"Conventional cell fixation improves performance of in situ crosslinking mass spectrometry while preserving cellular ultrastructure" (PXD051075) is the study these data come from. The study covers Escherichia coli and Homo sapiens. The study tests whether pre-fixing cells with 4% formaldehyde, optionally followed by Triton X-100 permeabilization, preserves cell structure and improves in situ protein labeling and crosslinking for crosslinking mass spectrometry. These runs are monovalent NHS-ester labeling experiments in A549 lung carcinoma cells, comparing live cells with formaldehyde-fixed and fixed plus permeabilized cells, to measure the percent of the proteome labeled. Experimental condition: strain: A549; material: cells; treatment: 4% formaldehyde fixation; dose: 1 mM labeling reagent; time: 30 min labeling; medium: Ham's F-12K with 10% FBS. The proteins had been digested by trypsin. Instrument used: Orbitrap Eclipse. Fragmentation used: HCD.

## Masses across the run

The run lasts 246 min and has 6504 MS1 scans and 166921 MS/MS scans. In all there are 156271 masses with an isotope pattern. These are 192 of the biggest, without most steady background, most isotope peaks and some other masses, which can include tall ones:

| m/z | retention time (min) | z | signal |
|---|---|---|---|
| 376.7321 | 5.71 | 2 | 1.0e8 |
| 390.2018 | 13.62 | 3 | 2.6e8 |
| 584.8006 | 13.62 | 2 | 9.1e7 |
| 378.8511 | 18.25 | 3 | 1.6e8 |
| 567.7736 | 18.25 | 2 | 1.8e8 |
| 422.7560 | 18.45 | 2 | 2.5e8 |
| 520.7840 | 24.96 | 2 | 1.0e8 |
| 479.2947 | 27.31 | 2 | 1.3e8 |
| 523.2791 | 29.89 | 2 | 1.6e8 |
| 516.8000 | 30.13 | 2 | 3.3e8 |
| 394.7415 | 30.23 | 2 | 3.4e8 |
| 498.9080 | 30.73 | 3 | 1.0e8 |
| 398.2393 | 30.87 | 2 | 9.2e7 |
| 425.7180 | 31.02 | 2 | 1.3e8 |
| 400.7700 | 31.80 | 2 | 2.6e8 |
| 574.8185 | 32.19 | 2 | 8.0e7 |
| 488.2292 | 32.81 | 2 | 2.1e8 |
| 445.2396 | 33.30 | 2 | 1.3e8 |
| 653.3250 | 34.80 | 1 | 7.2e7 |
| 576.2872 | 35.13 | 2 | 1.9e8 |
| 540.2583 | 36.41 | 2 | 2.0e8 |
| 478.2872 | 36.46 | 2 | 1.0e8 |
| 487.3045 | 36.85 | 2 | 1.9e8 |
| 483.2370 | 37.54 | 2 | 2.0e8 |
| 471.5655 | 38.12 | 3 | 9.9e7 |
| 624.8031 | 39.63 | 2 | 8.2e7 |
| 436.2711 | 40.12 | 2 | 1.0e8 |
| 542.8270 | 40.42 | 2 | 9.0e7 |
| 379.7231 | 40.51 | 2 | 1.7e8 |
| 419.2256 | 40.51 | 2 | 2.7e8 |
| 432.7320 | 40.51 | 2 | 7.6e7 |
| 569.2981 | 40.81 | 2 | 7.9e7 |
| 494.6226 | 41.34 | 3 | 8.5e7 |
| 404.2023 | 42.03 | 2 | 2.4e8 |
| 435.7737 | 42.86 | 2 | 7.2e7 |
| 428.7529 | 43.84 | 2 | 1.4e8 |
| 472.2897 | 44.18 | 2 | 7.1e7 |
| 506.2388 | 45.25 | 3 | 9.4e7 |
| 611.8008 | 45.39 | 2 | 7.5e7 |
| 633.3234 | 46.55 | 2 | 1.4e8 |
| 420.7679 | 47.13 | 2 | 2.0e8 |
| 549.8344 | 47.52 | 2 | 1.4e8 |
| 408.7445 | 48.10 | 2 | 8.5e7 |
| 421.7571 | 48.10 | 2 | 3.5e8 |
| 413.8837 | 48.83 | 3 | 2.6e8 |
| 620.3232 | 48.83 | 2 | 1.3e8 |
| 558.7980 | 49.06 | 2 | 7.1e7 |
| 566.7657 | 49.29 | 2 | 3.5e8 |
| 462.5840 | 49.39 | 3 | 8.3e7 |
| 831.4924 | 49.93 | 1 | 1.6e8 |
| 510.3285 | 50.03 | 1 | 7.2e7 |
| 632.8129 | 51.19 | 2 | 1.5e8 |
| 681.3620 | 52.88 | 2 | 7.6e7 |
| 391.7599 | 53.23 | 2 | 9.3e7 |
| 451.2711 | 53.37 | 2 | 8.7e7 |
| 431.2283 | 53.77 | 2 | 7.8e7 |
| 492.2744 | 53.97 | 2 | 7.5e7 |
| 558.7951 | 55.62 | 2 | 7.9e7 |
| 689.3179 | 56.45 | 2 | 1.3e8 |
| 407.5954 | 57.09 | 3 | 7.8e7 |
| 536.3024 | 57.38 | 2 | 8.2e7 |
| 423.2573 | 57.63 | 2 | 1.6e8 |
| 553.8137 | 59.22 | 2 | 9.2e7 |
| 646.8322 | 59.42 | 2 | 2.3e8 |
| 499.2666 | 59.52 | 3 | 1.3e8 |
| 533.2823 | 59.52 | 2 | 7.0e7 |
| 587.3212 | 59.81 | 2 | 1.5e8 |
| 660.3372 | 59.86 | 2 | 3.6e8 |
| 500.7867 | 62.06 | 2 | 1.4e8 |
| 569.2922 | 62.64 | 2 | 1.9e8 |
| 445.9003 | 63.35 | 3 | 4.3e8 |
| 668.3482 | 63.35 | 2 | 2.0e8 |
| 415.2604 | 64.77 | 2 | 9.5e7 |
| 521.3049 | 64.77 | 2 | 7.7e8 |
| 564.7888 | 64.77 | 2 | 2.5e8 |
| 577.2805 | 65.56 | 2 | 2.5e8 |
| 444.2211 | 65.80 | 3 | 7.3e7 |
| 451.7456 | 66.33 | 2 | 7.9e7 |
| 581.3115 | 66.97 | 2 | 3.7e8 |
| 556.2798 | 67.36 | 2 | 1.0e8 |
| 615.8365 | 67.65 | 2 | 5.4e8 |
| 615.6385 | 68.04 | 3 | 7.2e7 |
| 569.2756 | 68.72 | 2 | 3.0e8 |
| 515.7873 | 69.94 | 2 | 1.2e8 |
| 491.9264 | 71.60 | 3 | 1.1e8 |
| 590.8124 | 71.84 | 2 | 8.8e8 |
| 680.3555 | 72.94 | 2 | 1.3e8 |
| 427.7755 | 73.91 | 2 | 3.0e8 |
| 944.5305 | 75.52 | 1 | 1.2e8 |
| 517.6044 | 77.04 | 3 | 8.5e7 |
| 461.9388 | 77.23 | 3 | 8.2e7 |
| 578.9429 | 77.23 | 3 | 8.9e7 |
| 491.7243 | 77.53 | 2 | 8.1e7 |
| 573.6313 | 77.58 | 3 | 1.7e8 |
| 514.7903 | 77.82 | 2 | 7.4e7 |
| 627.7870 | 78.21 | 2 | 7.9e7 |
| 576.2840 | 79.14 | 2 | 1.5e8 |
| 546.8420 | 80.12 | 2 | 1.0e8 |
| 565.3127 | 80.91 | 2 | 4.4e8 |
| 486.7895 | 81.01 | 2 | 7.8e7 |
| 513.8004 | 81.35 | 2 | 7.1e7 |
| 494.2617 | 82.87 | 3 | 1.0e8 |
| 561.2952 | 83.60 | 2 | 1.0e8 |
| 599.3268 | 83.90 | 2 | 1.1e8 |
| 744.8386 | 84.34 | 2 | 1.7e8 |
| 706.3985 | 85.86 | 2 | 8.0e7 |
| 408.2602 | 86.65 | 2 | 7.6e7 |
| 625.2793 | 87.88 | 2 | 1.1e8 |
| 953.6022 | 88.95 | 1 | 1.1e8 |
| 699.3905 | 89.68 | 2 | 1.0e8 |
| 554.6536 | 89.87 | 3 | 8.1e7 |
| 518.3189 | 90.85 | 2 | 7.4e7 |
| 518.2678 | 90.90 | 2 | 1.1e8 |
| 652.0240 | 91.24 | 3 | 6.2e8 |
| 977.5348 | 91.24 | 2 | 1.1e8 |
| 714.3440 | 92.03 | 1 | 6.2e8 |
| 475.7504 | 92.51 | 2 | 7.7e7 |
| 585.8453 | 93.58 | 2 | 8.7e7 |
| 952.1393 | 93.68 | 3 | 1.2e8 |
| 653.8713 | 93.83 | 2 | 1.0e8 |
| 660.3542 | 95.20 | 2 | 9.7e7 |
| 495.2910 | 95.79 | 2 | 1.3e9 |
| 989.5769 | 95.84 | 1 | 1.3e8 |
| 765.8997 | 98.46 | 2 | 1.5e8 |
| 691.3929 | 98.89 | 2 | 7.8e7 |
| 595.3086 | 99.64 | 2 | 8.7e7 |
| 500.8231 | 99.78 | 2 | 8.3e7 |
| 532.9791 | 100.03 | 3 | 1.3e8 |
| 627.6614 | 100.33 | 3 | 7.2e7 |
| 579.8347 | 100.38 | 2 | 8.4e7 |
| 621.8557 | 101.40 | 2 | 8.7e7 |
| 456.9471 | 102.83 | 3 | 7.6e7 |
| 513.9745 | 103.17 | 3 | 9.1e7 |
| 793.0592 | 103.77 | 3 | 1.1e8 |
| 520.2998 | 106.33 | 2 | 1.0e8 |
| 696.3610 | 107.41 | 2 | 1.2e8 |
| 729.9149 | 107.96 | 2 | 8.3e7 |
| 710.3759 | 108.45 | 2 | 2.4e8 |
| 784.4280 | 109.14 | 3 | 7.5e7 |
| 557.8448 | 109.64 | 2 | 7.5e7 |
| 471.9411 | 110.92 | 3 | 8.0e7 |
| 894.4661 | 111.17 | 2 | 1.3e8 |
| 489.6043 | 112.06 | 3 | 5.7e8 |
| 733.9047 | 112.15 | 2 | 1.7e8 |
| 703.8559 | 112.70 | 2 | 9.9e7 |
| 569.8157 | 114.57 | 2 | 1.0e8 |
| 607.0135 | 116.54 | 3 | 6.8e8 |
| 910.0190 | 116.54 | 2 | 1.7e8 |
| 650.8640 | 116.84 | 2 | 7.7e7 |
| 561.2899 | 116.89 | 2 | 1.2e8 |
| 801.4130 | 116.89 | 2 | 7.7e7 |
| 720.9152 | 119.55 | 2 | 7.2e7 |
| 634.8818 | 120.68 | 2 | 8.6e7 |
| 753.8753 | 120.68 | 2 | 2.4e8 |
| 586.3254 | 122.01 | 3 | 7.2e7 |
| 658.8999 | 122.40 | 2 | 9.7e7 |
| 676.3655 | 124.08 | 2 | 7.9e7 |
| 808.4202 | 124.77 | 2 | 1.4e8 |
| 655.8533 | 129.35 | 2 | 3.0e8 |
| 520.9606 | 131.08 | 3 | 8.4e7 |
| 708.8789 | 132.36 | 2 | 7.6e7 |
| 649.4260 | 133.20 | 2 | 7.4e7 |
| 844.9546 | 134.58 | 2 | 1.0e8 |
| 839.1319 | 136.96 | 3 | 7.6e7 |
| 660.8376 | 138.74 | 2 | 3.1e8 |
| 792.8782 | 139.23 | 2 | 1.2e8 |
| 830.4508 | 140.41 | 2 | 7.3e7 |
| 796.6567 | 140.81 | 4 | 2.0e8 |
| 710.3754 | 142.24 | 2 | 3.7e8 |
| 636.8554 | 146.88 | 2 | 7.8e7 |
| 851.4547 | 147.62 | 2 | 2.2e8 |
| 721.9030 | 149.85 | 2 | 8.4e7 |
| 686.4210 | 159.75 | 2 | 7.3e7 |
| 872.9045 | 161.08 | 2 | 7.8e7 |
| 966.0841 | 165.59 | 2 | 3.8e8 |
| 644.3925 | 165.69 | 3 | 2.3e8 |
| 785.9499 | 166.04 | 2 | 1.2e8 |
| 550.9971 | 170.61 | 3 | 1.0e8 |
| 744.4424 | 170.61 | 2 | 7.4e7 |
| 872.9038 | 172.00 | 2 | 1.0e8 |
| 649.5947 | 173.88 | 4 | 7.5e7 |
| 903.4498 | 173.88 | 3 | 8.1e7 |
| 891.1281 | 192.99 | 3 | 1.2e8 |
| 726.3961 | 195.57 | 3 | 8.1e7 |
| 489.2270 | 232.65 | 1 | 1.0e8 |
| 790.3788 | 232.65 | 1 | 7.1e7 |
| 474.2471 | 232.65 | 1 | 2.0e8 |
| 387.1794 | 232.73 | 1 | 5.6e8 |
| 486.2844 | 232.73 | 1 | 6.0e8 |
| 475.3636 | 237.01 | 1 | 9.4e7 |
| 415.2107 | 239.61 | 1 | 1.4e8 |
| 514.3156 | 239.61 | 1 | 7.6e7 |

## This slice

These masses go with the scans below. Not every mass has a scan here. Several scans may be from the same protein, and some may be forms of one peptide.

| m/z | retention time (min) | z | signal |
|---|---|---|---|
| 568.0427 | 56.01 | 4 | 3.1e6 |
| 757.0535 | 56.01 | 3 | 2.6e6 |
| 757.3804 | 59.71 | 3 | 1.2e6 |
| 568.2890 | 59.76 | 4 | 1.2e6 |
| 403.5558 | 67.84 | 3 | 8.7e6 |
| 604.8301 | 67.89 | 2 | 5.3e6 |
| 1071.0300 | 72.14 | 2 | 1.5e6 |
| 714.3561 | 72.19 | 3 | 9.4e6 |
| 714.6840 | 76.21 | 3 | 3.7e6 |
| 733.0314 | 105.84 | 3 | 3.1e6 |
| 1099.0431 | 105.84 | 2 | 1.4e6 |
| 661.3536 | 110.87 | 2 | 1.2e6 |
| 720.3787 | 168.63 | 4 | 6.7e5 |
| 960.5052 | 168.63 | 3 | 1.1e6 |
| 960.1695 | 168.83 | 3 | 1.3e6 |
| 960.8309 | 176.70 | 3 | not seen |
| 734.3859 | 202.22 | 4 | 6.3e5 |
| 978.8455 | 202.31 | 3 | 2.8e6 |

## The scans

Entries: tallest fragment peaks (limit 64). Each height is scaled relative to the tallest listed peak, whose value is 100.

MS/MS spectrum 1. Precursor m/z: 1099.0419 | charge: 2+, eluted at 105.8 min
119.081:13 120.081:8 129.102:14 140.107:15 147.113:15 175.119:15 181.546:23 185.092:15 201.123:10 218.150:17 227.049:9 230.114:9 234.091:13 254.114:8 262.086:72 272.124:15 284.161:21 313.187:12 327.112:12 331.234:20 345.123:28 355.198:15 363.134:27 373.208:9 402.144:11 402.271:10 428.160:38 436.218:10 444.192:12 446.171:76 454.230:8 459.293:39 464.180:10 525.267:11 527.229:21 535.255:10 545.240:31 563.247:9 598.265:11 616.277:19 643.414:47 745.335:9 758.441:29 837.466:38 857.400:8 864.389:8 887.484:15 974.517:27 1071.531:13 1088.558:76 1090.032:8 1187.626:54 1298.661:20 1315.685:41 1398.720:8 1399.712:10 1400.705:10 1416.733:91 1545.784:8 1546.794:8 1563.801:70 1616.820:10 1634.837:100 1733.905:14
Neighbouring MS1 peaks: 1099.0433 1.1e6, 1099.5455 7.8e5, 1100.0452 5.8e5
Fragment annotation: y1 +K = 147.113, y2 +A = 218.150, y3 +L = 331.234, y4 +A = 402.271, y5 +G = 459.293, y6 +K(prop) = 643.414, y7 +D = 758.441, y8 +E = 887.484, y9 +S = 974.517, y10 +N = 1088.558, y11 +V = 1187.626, y12 +Q = 1315.685, y13 +T = 1416.733, y14 +F = 1563.801, y15 +A = 1634.837, y16 +V = 1733.905, b2 +TC(cam) = 262.086, b3 +T = 363.134, b4 +T = 464.180, b5 +V = 563.247, y1-H2O = 129.102, y2-NH3 = 201.123, y10-NH3 = 1071.531, y12-NH3 = 1298.661, y13-H2O = 1398.720, y13-NH3 = 1399.712, y14-H2O = 1545.784, y15-H2O = 1616.820, b3-H2O = 345.123, b4-H2O = 446.171, b5-H2O = 545.240, b6-H2O = 616.277, b8-H2O = 864.389, a2 = 234.091, a5 = 535.255, parent-H2O++ = 1090.032, int. TQ = 230.114, int. K(prop)GA = 313.187, int. TTVA = 373.208, imm F = 120.081, y13-NH3 isotope = 1400.705, y14-H2O isotope = 1546.794
Sequence: TC(cam)TTVAFTQVNSEDK(prop)GALAK
Probability correct: 90%
From: Large ribosomal subunit protein eL8 (RPL7A, P62424)

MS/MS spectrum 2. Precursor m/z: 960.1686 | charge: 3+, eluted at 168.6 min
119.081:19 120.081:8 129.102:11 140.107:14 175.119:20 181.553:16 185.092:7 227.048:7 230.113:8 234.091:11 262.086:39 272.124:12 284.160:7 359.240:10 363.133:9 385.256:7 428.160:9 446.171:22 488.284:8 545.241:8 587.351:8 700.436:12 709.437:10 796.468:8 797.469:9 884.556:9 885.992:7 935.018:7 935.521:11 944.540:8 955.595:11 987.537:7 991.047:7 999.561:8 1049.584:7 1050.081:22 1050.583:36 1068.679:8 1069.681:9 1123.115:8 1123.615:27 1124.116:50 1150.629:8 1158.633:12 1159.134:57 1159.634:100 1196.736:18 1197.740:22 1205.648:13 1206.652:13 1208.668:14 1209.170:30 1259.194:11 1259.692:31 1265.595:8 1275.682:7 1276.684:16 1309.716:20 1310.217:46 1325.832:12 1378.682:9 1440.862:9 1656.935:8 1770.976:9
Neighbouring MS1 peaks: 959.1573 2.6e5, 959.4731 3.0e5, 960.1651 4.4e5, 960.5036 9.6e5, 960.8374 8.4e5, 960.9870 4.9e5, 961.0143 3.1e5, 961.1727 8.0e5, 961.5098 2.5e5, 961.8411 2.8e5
Fragment annotation: y1 +R = 175.119, y3 +AI = 359.240, y4 +E = 488.284, y5 +V = 587.351, y6 +L = 700.436, y7 +K(prop) = 884.556, y8 +A = 955.595, y9 +L = 1068.679, y11 +GA = 1196.736, y17++ = 935.018, y19++ +TQ = 1049.584, y20++ +F = 1123.115, y21++ +A = 1158.633, b2 +TC(cam) = 262.086, b3 +T = 363.133, b4-H2O = 446.171, b5-H2O = 545.241, a2 = 234.091, imm F = 120.081, y17++ isotope = 935.521, y9 isotope = 1069.681, y11 isotope = 1197.740
Sequence: TC(cam)TTVAFTQVNSEDKGALAK(prop)LVEAIR
Probability correct: 90%
From: Large ribosomal subunit protein eL8 (RPL7A, P62424)

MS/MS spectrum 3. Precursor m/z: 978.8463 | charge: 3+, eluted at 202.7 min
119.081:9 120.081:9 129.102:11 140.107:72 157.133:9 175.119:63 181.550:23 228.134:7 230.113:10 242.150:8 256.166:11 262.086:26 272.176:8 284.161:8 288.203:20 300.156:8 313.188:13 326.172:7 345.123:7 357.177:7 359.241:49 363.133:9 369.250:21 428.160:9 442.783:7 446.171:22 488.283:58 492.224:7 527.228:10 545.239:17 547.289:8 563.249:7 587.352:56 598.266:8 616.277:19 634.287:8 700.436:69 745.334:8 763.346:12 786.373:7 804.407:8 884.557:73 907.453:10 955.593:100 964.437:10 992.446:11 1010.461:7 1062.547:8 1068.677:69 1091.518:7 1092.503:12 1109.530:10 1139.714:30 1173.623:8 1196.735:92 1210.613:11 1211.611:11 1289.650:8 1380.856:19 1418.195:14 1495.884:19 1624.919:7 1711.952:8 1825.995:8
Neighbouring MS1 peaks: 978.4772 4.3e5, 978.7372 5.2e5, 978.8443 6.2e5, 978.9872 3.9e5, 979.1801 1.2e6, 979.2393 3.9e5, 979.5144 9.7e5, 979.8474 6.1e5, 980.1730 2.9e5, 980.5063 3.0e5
Against scan 2, the neutral mass is about 56.03 Da heavier. Shared peaks include scan 2's y3, y4, y5, y6, y7, y8, y9 and y11.
Fragment annotation: y1 +R = 175.119, y2 +I = 288.203, y3 +A = 359.241, y4 +E = 488.283, y5 +V = 587.352, y6 +L = 700.436, y7 +K(prop) = 884.557, y7++ = 442.783, y8 +A = 955.593, y9 +L = 1068.677, y10 +A = 1139.714, y11 +G = 1196.735, y12 +K(prop) = 1380.856, y13 +D = 1495.884, y14 +E = 1624.919, y15 +S = 1711.952, y16 +N = 1825.995, b2 +TC(cam) = 262.086, b3 +T = 363.133, b5 +TV = 563.249, b6 +A = 634.287, b9 +FTQ = 1010.461, b10 +V = 1109.530, b3-H2O = 345.123, b4-H2O = 446.171, b5-H2O = 545.239, b6-H2O = 616.277, b7-H2O = 763.346, b9-H2O = 992.446, b10-H2O = 1091.518, b10-NH3 = 1092.503, int. QV = 228.134, int. TQ = 230.113, int. K(prop)G = 242.150, int. AK(prop) = 256.166, int. DK(prop) = 300.156, int. K(prop)GA = 313.188, int. DK(prop)G = 357.177, int. LAK(prop) = 369.250, imm F = 120.081
Sequence: TC(cam)TTVAFTQVNSEDK(prop)GALAK(prop)LVEAIR
Probability correct: 90%
From: Large ribosomal subunit protein eL8 (RPL7A, P62424)

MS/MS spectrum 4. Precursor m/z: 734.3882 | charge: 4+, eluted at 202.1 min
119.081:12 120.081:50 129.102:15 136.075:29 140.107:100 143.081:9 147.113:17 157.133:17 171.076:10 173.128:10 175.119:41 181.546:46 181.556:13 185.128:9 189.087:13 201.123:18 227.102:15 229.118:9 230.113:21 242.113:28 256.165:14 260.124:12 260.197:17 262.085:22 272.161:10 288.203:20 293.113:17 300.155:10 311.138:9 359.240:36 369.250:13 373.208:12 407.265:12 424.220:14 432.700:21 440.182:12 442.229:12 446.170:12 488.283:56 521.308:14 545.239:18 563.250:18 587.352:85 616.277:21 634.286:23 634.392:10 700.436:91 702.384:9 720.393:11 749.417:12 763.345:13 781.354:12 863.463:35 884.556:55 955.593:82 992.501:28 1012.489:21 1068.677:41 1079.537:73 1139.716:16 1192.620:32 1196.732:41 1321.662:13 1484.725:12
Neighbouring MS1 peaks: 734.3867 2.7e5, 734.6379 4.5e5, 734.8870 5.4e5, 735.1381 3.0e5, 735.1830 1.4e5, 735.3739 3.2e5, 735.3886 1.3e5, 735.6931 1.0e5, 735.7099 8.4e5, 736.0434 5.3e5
The same neutral mass as scan 3, in a different charge state. The peaks in common include scan 3's y4, y5, y6, y7, y8, y9, y10 and y11.
Fragment annotation: y1 +R = 175.119, y2 +I = 288.203, y3 +A = 359.240, y4 +E = 488.283, y5 +V = 587.352, y6 +L = 700.436, y7 +K(prop) = 884.556, y8 +A = 955.593, y9 +L = 1068.677, y10 +A = 1139.716, y11 +G = 1196.732, b2 +TC(cam) = 262.085, b5 +TTV = 563.250, b6 +A = 634.286, b7 +F = 781.354, b4-H2O = 446.170, b5-H2O = 545.239, b6-H2O = 616.277, b7-H2O = 763.345, int. AL-CO = 157.133, int. TV-CO = 173.128, int. AL = 185.128, int. TV = 201.123, int. VE = 229.118, int. TQ = 230.113, int. AK(prop) = 256.165, int. TVA = 272.161, int. DK(prop) = 300.155, int. LAK(prop) = 369.250, int. TTVA = 373.208, imm F = 120.081
Sequence: TC(cam)TTVAFTQVNSEDK(prop)GALAK(prop)LVEAIR
Probability correct: 90%
From: Large ribosomal subunit protein eL8 (RPL7A, P62424)

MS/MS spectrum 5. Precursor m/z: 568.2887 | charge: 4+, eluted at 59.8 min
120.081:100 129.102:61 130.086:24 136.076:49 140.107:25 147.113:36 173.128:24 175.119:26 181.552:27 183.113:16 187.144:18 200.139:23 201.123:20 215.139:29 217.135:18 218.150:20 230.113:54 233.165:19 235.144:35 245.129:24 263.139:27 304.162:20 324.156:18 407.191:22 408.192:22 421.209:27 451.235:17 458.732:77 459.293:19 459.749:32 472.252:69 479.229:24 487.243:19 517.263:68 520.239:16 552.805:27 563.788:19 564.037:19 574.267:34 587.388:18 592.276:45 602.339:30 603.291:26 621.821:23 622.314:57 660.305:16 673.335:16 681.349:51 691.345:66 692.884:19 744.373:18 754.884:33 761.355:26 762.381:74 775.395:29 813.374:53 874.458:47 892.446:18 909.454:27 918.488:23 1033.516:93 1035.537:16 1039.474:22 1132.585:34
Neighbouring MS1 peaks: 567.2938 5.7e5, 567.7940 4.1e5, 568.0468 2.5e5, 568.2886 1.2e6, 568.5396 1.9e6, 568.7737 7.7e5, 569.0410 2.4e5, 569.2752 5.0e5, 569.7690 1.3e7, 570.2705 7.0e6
Against scan 1, this peptide measures about 73.06 Da heavier. The peaks in common include scan 1's y1, y2 and y5.
Fragment annotation: y1 +K = 147.113, y2 +A = 218.150, y5 +GAL = 459.293, y6 +K = 587.388, y9 +SED = 918.488, y9++ = 459.749, y10 +N(deam) = 1033.516, y10++ = 517.263, y11 +V = 1132.585, y13++ +TQ = 681.349, y14++ +F = 754.884, b5 = 592.276, b6 +V = 691.345, b7 +A = 762.381, b8 +F = 909.454, y1-H2O = 129.102, y1-NH3 = 130.086, y2-H2O = 200.139, y2-NH3 = 201.123, y9-NH3++ = 451.235, y12-H2O++ = 621.821, y12-NH3++ = 622.314, b5-H2O = 574.267, b6-H2O = 673.335, b7-H2O = 744.373, parent-H2O++++ = 563.788, parent-NH3++++ = 564.037, int. TQ = 230.113, imm F = 120.081
Sequence: KTC(cam)TTVAFTQVN(deam)SEDKGALAK
Probability correct: 99%
From: Large ribosomal subunit protein eL8 (RPL7A, P62424)

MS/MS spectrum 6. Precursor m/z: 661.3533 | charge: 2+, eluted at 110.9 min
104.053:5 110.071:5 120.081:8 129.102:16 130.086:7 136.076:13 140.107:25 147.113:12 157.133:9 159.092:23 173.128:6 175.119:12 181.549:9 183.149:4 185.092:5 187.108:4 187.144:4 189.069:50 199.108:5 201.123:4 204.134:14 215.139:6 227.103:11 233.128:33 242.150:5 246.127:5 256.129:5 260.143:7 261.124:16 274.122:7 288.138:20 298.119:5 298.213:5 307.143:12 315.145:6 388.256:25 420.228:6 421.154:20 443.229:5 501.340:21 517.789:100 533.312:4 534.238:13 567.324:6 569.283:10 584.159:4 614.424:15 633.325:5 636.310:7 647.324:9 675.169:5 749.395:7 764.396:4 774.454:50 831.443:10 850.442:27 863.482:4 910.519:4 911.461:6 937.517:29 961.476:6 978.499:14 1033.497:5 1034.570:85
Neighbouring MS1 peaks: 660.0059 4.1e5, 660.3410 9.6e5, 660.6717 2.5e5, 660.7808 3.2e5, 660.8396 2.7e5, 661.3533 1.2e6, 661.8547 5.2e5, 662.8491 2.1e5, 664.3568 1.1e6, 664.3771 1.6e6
Fragment annotation: y1 +K = 147.113, y2 +G = 204.134, y3 +K(prop) = 388.256, y4 +I = 501.340, y5 +I = 614.424, y6 +C(cam) = 774.454, y7 +Y = 937.517, y8 +P = 1034.570, y8++ = 517.789, y9++ +V = 567.324, b2 +MG = 189.069, b3 +V = 288.138, y1-H2O = 129.102, y1-NH3 = 130.086, y2-NH3 = 187.108, a3 = 260.143, int. PY-CO = 233.128, int. K(prop)G = 242.150, int. C(cam)I-CO = 246.127, int. PY = 261.124, int. C(cam)I = 274.122, int. IK(prop) = 298.213, int. PYC(cam) = 421.154, int. PYC(cam)I = 534.238, int. PYC(cam)II = 647.324, int. PYC(cam)IIK(prop) = 831.443, imm M = 104.053, imm Y = 136.076
Sequence: MGVPYC(cam)IIK(prop)GK
Probability correct: 90%
From: Large ribosomal subunit protein eL8 (RPL7A, P62424)

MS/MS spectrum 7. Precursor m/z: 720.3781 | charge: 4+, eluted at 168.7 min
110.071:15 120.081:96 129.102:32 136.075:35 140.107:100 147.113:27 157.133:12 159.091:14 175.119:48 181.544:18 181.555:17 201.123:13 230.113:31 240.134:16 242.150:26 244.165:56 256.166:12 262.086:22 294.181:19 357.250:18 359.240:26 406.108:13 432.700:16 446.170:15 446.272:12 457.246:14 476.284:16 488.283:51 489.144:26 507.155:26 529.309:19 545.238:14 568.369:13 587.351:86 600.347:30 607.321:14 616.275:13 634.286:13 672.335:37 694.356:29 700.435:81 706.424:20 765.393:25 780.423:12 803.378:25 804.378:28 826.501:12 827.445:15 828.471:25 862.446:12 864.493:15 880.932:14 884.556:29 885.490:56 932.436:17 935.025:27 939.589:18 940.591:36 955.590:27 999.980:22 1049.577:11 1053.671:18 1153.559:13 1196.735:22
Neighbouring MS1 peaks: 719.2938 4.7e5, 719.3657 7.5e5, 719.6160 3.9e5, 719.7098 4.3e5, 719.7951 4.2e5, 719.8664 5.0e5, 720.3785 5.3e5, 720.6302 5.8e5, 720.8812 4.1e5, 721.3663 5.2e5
Same neutral mass as scan 2, in a different charge state and at about the same time. Recurring here: that scan's y4, y5, y6, y7, y8, y11, y17++ and y19++.
Fragment annotation: y1 +R = 175.119, y3 +AI = 359.240, y4 +E = 488.283, y5 +V = 587.351, y5++ = 294.181, y6 +L = 700.435, y7 +K(prop) = 884.556, y8 +A = 955.590, y11 +GAL = 1196.735, y15++ = 828.471, y16++ +N = 885.490, y17++ +V = 935.025, y19++ +TQ = 1049.577, b2 +TC(cam) = 262.086, b6 = 634.286, b4-H2O = 446.170, b5-H2O = 545.238, b6-H2O = 616.275, int. TV = 201.123, int. TQ = 230.113, int. GAL = 242.150, int. AK(prop) = 256.166, imm F = 120.081
Sequence: TC(cam)TTVAFTQVNSEDKGALAK(prop)LVEAIR
Probability correct: 90%
From: Large ribosomal subunit protein eL8 (RPL7A, P62424)

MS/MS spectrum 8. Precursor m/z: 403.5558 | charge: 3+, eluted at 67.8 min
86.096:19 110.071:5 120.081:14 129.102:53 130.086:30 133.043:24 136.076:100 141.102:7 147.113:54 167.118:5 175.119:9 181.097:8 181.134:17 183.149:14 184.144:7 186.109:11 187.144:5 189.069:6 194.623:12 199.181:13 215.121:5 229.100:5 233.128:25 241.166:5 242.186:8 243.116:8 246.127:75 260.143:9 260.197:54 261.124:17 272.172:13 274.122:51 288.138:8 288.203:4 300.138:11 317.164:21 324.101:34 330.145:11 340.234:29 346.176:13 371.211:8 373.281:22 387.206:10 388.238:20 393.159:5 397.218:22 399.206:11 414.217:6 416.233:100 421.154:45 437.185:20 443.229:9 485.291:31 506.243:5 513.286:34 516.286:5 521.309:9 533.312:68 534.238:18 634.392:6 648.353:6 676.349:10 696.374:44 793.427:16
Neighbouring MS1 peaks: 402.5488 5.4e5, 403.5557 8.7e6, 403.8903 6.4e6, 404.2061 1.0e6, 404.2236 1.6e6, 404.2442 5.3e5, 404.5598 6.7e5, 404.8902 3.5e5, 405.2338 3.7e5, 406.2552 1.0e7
Fragment annotation: y1 +K = 147.113, y2 +I = 260.197, y3 +I = 373.281, y3++ = 187.144, y4 +C(cam) = 533.312, y5 +Y = 696.374, y6 +P = 793.427, y6++ = 397.218, b2 +KM = 260.143, b3 +G = 317.164, b4 +V = 416.233, b5 +P = 513.286, b6 +Y = 676.349, y1-H2O = 129.102, y1-NH3 = 130.086, y2-H2O = 242.186, y4-NH3 = 516.286, b2-NH3 = 243.116, b3-NH3 = 300.138, b4-NH3 = 399.206, a4 = 388.238, a5 = 485.291, a6 = 648.353, int. MG = 189.069, int. PY-CO = 233.128, int. C(cam)I-CO = 246.127, int. PY = 261.124, int. C(cam)I = 274.122, int. MGV = 288.138, int. YC(cam) = 324.101, int. C(cam)II = 387.206, int. PYC(cam) = 421.154, int. YC(cam)I = 437.185, int. PYC(cam)I = 534.238, imm L/I = 86.096, imm C(cam) = 133.043, imm Y = 136.076
Sequence: KMGVPYC(cam)IIK
Probability correct: 99%
From: Large ribosomal subunit protein eL8 (RPL7A, P62424)

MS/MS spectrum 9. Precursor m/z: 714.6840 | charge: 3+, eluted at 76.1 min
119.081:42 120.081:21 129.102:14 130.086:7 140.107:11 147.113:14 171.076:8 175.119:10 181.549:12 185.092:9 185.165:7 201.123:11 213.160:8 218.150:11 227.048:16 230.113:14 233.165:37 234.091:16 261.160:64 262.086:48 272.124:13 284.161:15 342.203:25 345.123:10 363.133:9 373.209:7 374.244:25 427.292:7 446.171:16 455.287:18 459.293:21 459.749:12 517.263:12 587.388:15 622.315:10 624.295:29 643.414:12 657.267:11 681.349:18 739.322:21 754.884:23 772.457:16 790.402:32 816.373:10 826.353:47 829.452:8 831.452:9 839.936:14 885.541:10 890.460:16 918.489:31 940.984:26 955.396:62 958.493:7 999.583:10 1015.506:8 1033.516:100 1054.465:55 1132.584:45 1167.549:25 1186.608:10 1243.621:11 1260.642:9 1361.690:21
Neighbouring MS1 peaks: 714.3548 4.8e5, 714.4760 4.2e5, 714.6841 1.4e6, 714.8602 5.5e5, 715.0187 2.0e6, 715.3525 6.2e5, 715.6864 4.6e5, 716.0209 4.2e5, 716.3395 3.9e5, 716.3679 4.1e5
Against scan 5, this peptide measures about 128.10 Da lighter. The peaks in common include scan 5's y6, y9, y9++, y10, y10++, y11, y13++ and y14++.
Fragment annotation: y1 +K = 147.113, y2 +A = 218.150, y5 +GAL = 459.293, y6 +K = 587.388, y8 +ED = 831.452, y9 +S = 918.489, y9++ = 459.749, y10 +N(deam) = 1033.516, y10++ = 517.263, y11 +V = 1132.584, y12 +Q = 1260.642, y13 +T = 1361.690, y13++ = 681.349, y14++ +F = 754.884, y15++ +A = 790.402, y16++ +V = 839.936, y17++ +T = 890.460, y18++ +T = 940.984, b2 +TC(cam) = 262.086, b3 +T = 363.133, y1-H2O = 129.102, y1-NH3 = 130.086, y2-NH3 = 201.123, y10-H2O = 1015.506, y12-NH3 = 1243.621, y12-NH3++ = 622.315, b3-H2O = 345.123, b4-H2O = 446.171, a2 = 234.091, int. TQ = 230.113, int. TTVA = 373.209, imm F = 120.081
Sequence: TC(cam)TTVAFTQVN(deam)SEDKGALAK
Probability correct: 99%
From: Large ribosomal subunit protein eL8 (RPL7A, P62424)

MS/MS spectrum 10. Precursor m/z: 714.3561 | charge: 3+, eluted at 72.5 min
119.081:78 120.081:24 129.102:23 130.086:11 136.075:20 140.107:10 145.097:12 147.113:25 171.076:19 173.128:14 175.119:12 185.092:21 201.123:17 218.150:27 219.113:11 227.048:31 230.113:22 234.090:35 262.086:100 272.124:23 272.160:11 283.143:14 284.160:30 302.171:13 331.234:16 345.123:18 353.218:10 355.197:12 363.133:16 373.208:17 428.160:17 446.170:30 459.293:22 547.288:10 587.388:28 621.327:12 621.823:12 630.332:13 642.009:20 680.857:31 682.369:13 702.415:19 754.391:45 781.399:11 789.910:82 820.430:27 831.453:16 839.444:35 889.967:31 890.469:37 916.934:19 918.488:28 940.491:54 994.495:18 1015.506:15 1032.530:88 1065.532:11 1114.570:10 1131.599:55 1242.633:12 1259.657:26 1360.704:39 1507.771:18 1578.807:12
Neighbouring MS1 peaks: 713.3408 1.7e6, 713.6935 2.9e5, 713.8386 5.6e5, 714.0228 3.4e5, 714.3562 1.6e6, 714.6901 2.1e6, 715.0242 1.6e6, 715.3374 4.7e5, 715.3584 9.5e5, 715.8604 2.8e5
Against scan 9, the neutral mass is about 0.98 Da lighter. Shared peaks include that scan's b2, b3, y1, y2, y5, y6, y8 and y9. Shifted by that mass, divided by the ion's charge: scan 9's y10 to 1032.530, y11 to 1131.599, y12 to 1259.657, y13 to 1360.704, y13++ to 680.857.
Fragment annotation: y1 +K = 147.113, y2 +A = 218.150, y3 +L = 331.234, y5 +GA = 459.293, y6 +K = 587.388, y7 +D = 702.415, y8 +E = 831.453, y9 +S = 918.488, y10 +N = 1032.530, y11 +V = 1131.599, y12 +Q = 1259.657, y12++ = 630.332, y13 +T = 1360.704, y13++ = 680.857, y14 +F = 1507.771, y14++ = 754.391, y15 +A = 1578.807, y15++ = 789.910, y16++ +V = 839.444, y17++ +T = 889.967, y18++ +T = 940.491, b2 +TC(cam) = 262.086, b3 +T = 363.133, y1-H2O = 129.102, y1-NH3 = 130.086, y2-NH3 = 201.123, y10-NH3 = 1015.506, y11-NH3 = 1114.570, y12-NH3 = 1242.633, y12-H2O++ = 621.327, y12-NH3++ = 621.823, y15-NH3++ = 781.399, b3-H2O = 345.123, b4-H2O = 446.170, a2 = 234.090, int. AF = 219.113, int. TQ = 230.113, int. TVA = 272.160, int. TTV-H2O = 284.160, int. TTV = 302.171, int. TTVA = 373.208, imm F = 120.081, y17++ isotope = 890.469
Sequence: TC(cam)TTVAFTQVNSEDKGALAK
Probability correct: 99%
From: Large ribosomal subunit protein eL8 (RPL7A, P62424)

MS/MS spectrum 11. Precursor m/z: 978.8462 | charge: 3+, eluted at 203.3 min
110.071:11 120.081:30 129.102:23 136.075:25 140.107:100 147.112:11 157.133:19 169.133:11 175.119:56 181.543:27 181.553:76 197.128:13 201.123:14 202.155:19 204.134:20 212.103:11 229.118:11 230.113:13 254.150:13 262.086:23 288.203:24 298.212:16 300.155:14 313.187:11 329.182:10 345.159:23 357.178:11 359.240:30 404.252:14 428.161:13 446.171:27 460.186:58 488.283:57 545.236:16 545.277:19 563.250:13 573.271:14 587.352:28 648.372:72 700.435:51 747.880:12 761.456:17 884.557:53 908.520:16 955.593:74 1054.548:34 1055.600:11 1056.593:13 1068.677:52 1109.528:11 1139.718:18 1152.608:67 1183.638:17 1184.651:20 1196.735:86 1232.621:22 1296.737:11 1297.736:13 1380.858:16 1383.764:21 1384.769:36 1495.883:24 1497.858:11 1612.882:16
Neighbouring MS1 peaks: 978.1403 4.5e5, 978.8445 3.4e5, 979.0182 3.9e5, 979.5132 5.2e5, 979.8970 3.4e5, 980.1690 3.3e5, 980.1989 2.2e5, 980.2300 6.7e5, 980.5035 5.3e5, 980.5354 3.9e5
The same precursor as scan 3. Shared peaks include that scan's y6, y7, y8, y9, y10, y11, y12 and y13.
Fragment annotation: y1 +R = 175.119, y2 +I = 288.203, y3 +A = 359.240, y4 +E = 488.283, y5 +V = 587.352, y6 +L = 700.435, y7 +K(prop) = 884.557, y8 +A = 955.593, y9 +L = 1068.677, y10 +A = 1139.718, y11 +G = 1196.735, y12 +K(prop) = 1380.858, y13 +D = 1495.883, b2 +TC(cam) = 262.086, b5 +TTV = 563.250, b10 = 1109.528, b4-H2O = 446.171, b5-H2O = 545.236, int. TV = 201.123, int. TQ-H2O = 212.103, int. VE = 229.118, int. TQ = 230.113, int. K(prop)L = 298.212, int. DK(prop) = 300.155, int. K(prop)GA = 313.187, int. TQV = 329.182, int. DK(prop)G = 357.178, imm F = 120.081
Sequence: TC(cam)TTVAFTQVNSEDK(prop)GALAK(prop)LVEAIR
Probability correct: 90%
From: Large ribosomal subunit protein eL8 (RPL7A, P62424)

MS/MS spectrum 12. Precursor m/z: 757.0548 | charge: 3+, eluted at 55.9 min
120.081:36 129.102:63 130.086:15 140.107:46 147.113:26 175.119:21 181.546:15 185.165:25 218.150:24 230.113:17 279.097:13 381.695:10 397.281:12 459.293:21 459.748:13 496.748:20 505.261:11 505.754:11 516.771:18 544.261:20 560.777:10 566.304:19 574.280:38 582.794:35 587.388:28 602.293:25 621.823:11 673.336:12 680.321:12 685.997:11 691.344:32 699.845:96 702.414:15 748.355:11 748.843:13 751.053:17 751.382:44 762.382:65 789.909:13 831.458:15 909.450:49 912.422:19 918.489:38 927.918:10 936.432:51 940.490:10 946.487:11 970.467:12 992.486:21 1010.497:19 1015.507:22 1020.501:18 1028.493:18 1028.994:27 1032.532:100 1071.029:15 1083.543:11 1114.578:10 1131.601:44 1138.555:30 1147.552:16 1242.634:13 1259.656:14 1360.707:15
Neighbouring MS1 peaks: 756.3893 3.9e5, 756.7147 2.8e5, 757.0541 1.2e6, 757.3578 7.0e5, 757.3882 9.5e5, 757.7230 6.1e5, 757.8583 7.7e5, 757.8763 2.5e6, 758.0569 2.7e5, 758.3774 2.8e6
Against scan 5, this peptide measures about 0.98 Da lighter. Recurring here: scan 5's b7, b8, y1, y2, y5, y6, y9 and y9++. Shifted by that mass, divided by the ion's charge: scan 5's y10 to 1032.532, y10++ to 516.771, y11 to 1131.601.
Fragment annotation: y1 +K = 147.113, y2 +A = 218.150, y5 +GAL = 459.293, y6 +K = 587.388, y7 +D = 702.414, y8 +E = 831.458, y9 +S = 918.489, y9++ = 459.748, y10 +N = 1032.532, y10++ = 516.771, y11 +V = 1131.601, y11++ = 566.304, y12 +Q = 1259.656, y13 +T = 1360.707, y15++ +AF = 789.909, y18++ +TTV = 940.490, y19++ +C(cam) = 1020.501, y20++ +T = 1071.029, b6 = 691.344, b7 +A = 762.382, b7++ = 381.695, b8 +F = 909.450, b9 +T = 1010.497, b9++ = 505.754, b10 +Q = 1138.555, y1-H2O = 129.102, y1-NH3 = 130.086, y10-NH3 = 1015.507, y11-NH3 = 1114.578, y12-NH3 = 1242.634, y12-NH3++ = 621.823, b6-H2O = 673.336, b9-H2O = 992.486, b9-H2O++ = 496.748, b10-H2O++ = 560.777, parent-H2O+++ = 751.053, parent-NH3+++ = 751.382, int. TQ = 230.113, imm F = 120.081
Sequence: KTC(cam)TTVAFTQVNSEDKGALAK
Probability correct: 99%
From: Large ribosomal subunit protein eL8 (RPL7A, P62424)

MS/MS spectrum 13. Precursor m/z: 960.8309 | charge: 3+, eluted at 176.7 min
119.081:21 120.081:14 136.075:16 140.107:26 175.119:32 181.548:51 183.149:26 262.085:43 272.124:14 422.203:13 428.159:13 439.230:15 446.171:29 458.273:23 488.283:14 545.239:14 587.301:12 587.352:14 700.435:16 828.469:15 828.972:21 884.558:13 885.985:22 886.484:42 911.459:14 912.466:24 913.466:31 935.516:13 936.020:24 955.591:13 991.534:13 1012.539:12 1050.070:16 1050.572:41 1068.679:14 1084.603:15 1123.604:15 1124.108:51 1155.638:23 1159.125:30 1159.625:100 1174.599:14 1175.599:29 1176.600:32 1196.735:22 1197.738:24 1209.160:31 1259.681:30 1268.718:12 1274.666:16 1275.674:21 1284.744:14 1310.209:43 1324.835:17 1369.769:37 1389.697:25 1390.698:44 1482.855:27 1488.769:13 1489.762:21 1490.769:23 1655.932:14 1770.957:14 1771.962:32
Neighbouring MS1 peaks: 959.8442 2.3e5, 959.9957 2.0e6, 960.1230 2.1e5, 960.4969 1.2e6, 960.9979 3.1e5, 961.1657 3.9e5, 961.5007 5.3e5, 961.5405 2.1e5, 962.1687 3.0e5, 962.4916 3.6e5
Fragment annotation: y1 +R = 175.119, y4 +EAI = 488.283, y5 +V = 587.352, y6 +L = 700.435, y16 = 1771.962, y16++ = 886.484, y17++ +V = 936.020, y19++ +TQ = 1050.572, y20++ +F = 1124.108, y21++ +A = 1159.625, y22++ +V = 1209.160, y23++ +T = 1259.681, y24++ +T = 1310.209, b2 +TC(cam) = 262.085, y18-NH3++ = 991.534, b4-H2O = 446.171, b5-H2O = 545.239, imm F = 120.081
Sequence: TC(cam)TTVAFTQVNSEDKGALAK(cm)LVEAIR
Probability correct: 20%
Could also be: TC(cam)TTVAFTQVNSEDK(cm)GALAKLVEAIR (confidence 15%)
From: Large ribosomal subunit protein eL8 (RPL7A, P62424), if the peptide is right

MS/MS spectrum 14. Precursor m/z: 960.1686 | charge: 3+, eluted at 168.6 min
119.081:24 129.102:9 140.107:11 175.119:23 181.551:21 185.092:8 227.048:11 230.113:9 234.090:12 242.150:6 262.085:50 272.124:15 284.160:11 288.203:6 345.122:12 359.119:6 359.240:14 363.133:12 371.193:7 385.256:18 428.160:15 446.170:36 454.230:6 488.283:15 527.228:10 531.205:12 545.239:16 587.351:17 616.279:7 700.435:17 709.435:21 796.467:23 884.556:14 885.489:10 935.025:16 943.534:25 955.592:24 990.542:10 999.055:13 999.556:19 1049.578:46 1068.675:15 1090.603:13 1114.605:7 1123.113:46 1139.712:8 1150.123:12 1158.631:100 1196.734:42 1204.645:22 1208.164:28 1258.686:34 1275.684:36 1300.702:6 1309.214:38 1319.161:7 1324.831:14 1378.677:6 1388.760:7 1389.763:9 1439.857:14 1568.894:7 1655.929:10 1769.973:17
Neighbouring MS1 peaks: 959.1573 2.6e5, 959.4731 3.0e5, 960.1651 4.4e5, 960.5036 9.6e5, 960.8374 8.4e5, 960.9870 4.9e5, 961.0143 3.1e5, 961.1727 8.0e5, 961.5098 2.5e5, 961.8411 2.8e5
Same precursor as scan 2 and at about the same time. Recurring here: scan 2's y7, y8, y9, y11, y17++, y19++, y20++ and y21++.
Fragment annotation: y1 +R = 175.119, y2 +I = 288.203, y3 +A = 359.240, y4 +E = 488.283, y5 +V = 587.351, y6 +L = 700.435, y7 +K(prop) = 884.556, y8 +A = 955.592, y9 +L = 1068.675, y10 +A = 1139.712, y11 +G = 1196.734, y12 +K = 1324.831, y13 +D = 1439.857, y14 +E = 1568.894, y15 +S = 1655.929, y16 +N = 1769.973, y16++ = 885.489, y17++ +V = 935.025, y18++ +Q = 999.055, y19++ +T = 1049.578, y20++ +F = 1123.113, y21++ +A = 1158.631, y22++ +V = 1208.164, y23++ +T = 1258.686, y24++ +T = 1309.214, b2 +TC(cam) = 262.085, b3 +T = 363.133, y18-NH3++ = 990.542, y20-NH3++ = 1114.605, y21-NH3++ = 1150.123, y24-NH3++ = 1300.702, b3-H2O = 345.122, b4-H2O = 446.170, b5-H2O = 545.239, b6-H2O = 616.279, a2 = 234.090, int. TQ = 230.113, int. GAL = 242.150, y18++ isotope = 999.556
Sequence: TC(cam)TTVAFTQVNSEDKGALAK(prop)LVEAIR
Probability correct: 90%
From: Large ribosomal subunit protein eL8 (RPL7A, P62424)

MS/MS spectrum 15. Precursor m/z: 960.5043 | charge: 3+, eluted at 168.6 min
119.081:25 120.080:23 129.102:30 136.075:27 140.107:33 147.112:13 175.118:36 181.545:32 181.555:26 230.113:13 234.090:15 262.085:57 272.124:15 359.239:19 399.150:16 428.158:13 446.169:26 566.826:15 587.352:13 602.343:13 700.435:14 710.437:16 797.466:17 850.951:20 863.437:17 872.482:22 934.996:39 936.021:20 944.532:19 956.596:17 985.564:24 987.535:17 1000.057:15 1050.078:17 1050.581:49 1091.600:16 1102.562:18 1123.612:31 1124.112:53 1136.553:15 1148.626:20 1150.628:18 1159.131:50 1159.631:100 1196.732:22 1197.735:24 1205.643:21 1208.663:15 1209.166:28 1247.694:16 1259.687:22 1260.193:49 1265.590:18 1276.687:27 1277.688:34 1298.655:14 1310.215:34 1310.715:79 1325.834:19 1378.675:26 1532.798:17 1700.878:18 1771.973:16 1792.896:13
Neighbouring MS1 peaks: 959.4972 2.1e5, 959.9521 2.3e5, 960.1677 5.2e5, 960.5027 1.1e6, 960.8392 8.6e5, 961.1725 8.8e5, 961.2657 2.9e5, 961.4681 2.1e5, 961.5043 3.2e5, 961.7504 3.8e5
Fragment annotation: y1 +R = 175.118, y3 +AI = 359.239, y5 +VE = 587.352, y6 +L = 700.435, y8 +AK(cam) = 956.596, y11 +GAL = 1197.735, y12 +K = 1325.834, y19++ = 1050.078, y20++ +F = 1123.612, y21++ +A = 1159.131, y22++ +V = 1208.663, b2 +TC(cam) = 262.085, y21-NH3++ = 1150.628, b4-H2O = 446.169, a2 = 234.090, imm F = 120.080, y20++ isotope = 1124.112, y21++ isotope = 1159.631, y22++ isotope = 1209.166
Sequence: TC(cam)TTVAFTQVNSEDKGALAK(cam)LVEAIR
Probability correct: 40%
From: Large ribosomal subunit protein eL8 (RPL7A, P62424), if the peptide is right

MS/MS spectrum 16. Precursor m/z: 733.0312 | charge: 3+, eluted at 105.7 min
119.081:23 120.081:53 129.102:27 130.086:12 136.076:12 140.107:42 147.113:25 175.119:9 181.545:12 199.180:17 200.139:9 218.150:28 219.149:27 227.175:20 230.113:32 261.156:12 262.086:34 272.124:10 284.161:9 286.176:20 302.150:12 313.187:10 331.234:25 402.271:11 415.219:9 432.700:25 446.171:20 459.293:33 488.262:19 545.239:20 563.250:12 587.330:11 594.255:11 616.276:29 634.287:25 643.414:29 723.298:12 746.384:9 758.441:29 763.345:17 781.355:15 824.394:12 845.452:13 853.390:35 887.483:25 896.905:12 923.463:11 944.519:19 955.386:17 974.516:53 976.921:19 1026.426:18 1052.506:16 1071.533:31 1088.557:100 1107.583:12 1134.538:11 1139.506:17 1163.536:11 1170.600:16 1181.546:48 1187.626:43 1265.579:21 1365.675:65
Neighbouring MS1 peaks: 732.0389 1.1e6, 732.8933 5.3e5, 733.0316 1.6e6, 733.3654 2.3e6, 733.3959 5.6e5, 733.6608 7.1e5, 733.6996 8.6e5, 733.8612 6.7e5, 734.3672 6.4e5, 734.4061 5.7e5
The same neutral mass as scan 1, at another charge and at about the same time. Recurring here: that scan's y4, y5, y6, y7, y8, y9, y10 and y11.
Fragment annotation: y1 +K = 147.113, y2 +A = 218.150, y3 +L = 331.234, y4 +A = 402.271, y5 +G = 459.293, y6 +K(prop) = 643.414, y7 +D = 758.441, y8 +E = 887.483, y9 +S = 974.516, y10 +N = 1088.557, y11 +V = 1187.626, b2 +TC(cam) = 262.086, b5 +TTV = 563.250, b6 +A = 634.287, b7 +F = 781.355, y1-H2O = 129.102, y1-NH3 = 130.086, y2-H2O = 200.139, y10-NH3 = 1071.533, y11-NH3 = 1170.600, b4-H2O = 446.171, b5-H2O = 545.239, b6-H2O = 616.276, b7-H2O = 763.345, int. TQ = 230.113, int. K(prop)GA = 313.187, imm F = 120.081
Sequence: TC(cam)TTVAFTQVNSEDK(prop)GALAK
Probability correct: 90%
From: Large ribosomal subunit protein eL8 (RPL7A, P62424)

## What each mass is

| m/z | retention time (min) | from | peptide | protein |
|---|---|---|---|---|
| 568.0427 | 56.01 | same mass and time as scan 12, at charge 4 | KTC(cam)TTVAFTQVNSEDKGALAK | RPL7A |
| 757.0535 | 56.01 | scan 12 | KTC(cam)TTVAFTQVNSEDKGALAK | RPL7A |
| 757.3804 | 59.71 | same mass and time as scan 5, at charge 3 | KTC(cam)TTVAFTQVN(deam)SEDKGALAK | RPL7A |
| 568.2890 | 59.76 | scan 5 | KTC(cam)TTVAFTQVN(deam)SEDKGALAK | RPL7A |
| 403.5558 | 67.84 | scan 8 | KMGVPYC(cam)IIK | RPL7A |
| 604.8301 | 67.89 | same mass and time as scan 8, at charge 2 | KMGVPYC(cam)IIK | RPL7A |
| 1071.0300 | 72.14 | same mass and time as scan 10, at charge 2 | TC(cam)TTVAFTQVNSEDKGALAK | RPL7A |
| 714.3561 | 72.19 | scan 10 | TC(cam)TTVAFTQVNSEDKGALAK | RPL7A |
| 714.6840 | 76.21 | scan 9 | TC(cam)TTVAFTQVN(deam)SEDKGALAK | RPL7A |
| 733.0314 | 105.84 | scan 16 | TC(cam)TTVAFTQVNSEDK(prop)GALAK | RPL7A |
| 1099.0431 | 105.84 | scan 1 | TC(cam)TTVAFTQVNSEDK(prop)GALAK | RPL7A |
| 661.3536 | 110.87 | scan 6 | MGVPYC(cam)IIK(prop)GK | RPL7A |
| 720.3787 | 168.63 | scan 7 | TC(cam)TTVAFTQVNSEDKGALAK(prop)LVEAIR | RPL7A |
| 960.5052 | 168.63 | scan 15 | TC(cam)TTVAFTQVNSEDKGALAK(cam)LVEAIR (only a guess) | RPL7A, if the peptide is right |
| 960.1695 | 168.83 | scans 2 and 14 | TC(cam)TTVAFTQVNSEDKGALAK(prop)LVEAIR | RPL7A |
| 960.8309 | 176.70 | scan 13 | TC(cam)TTVAFTQVNSEDKGALAK(cm)LVEAIR (only a guess) | RPL7A, if the peptide is right |
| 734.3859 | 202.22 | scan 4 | TC(cam)TTVAFTQVNSEDK(prop)GALAK(prop)LVEAIR | RPL7A |
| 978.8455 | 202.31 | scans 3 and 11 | TC(cam)TTVAFTQVNSEDK(prop)GALAK(prop)LVEAIR | RPL7A |

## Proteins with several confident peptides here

- Scans 1, 2, 3, 4, 5, 6, 7, 8, 9, 10, 11, 12, 14 and 16: 5 peptides of Large ribosomal subunit protein eL8 (RPL7A, P62424). These scans cover residues 176-187 and 197-223 of its 266 residues. Scans 13 and 15 may belong here too.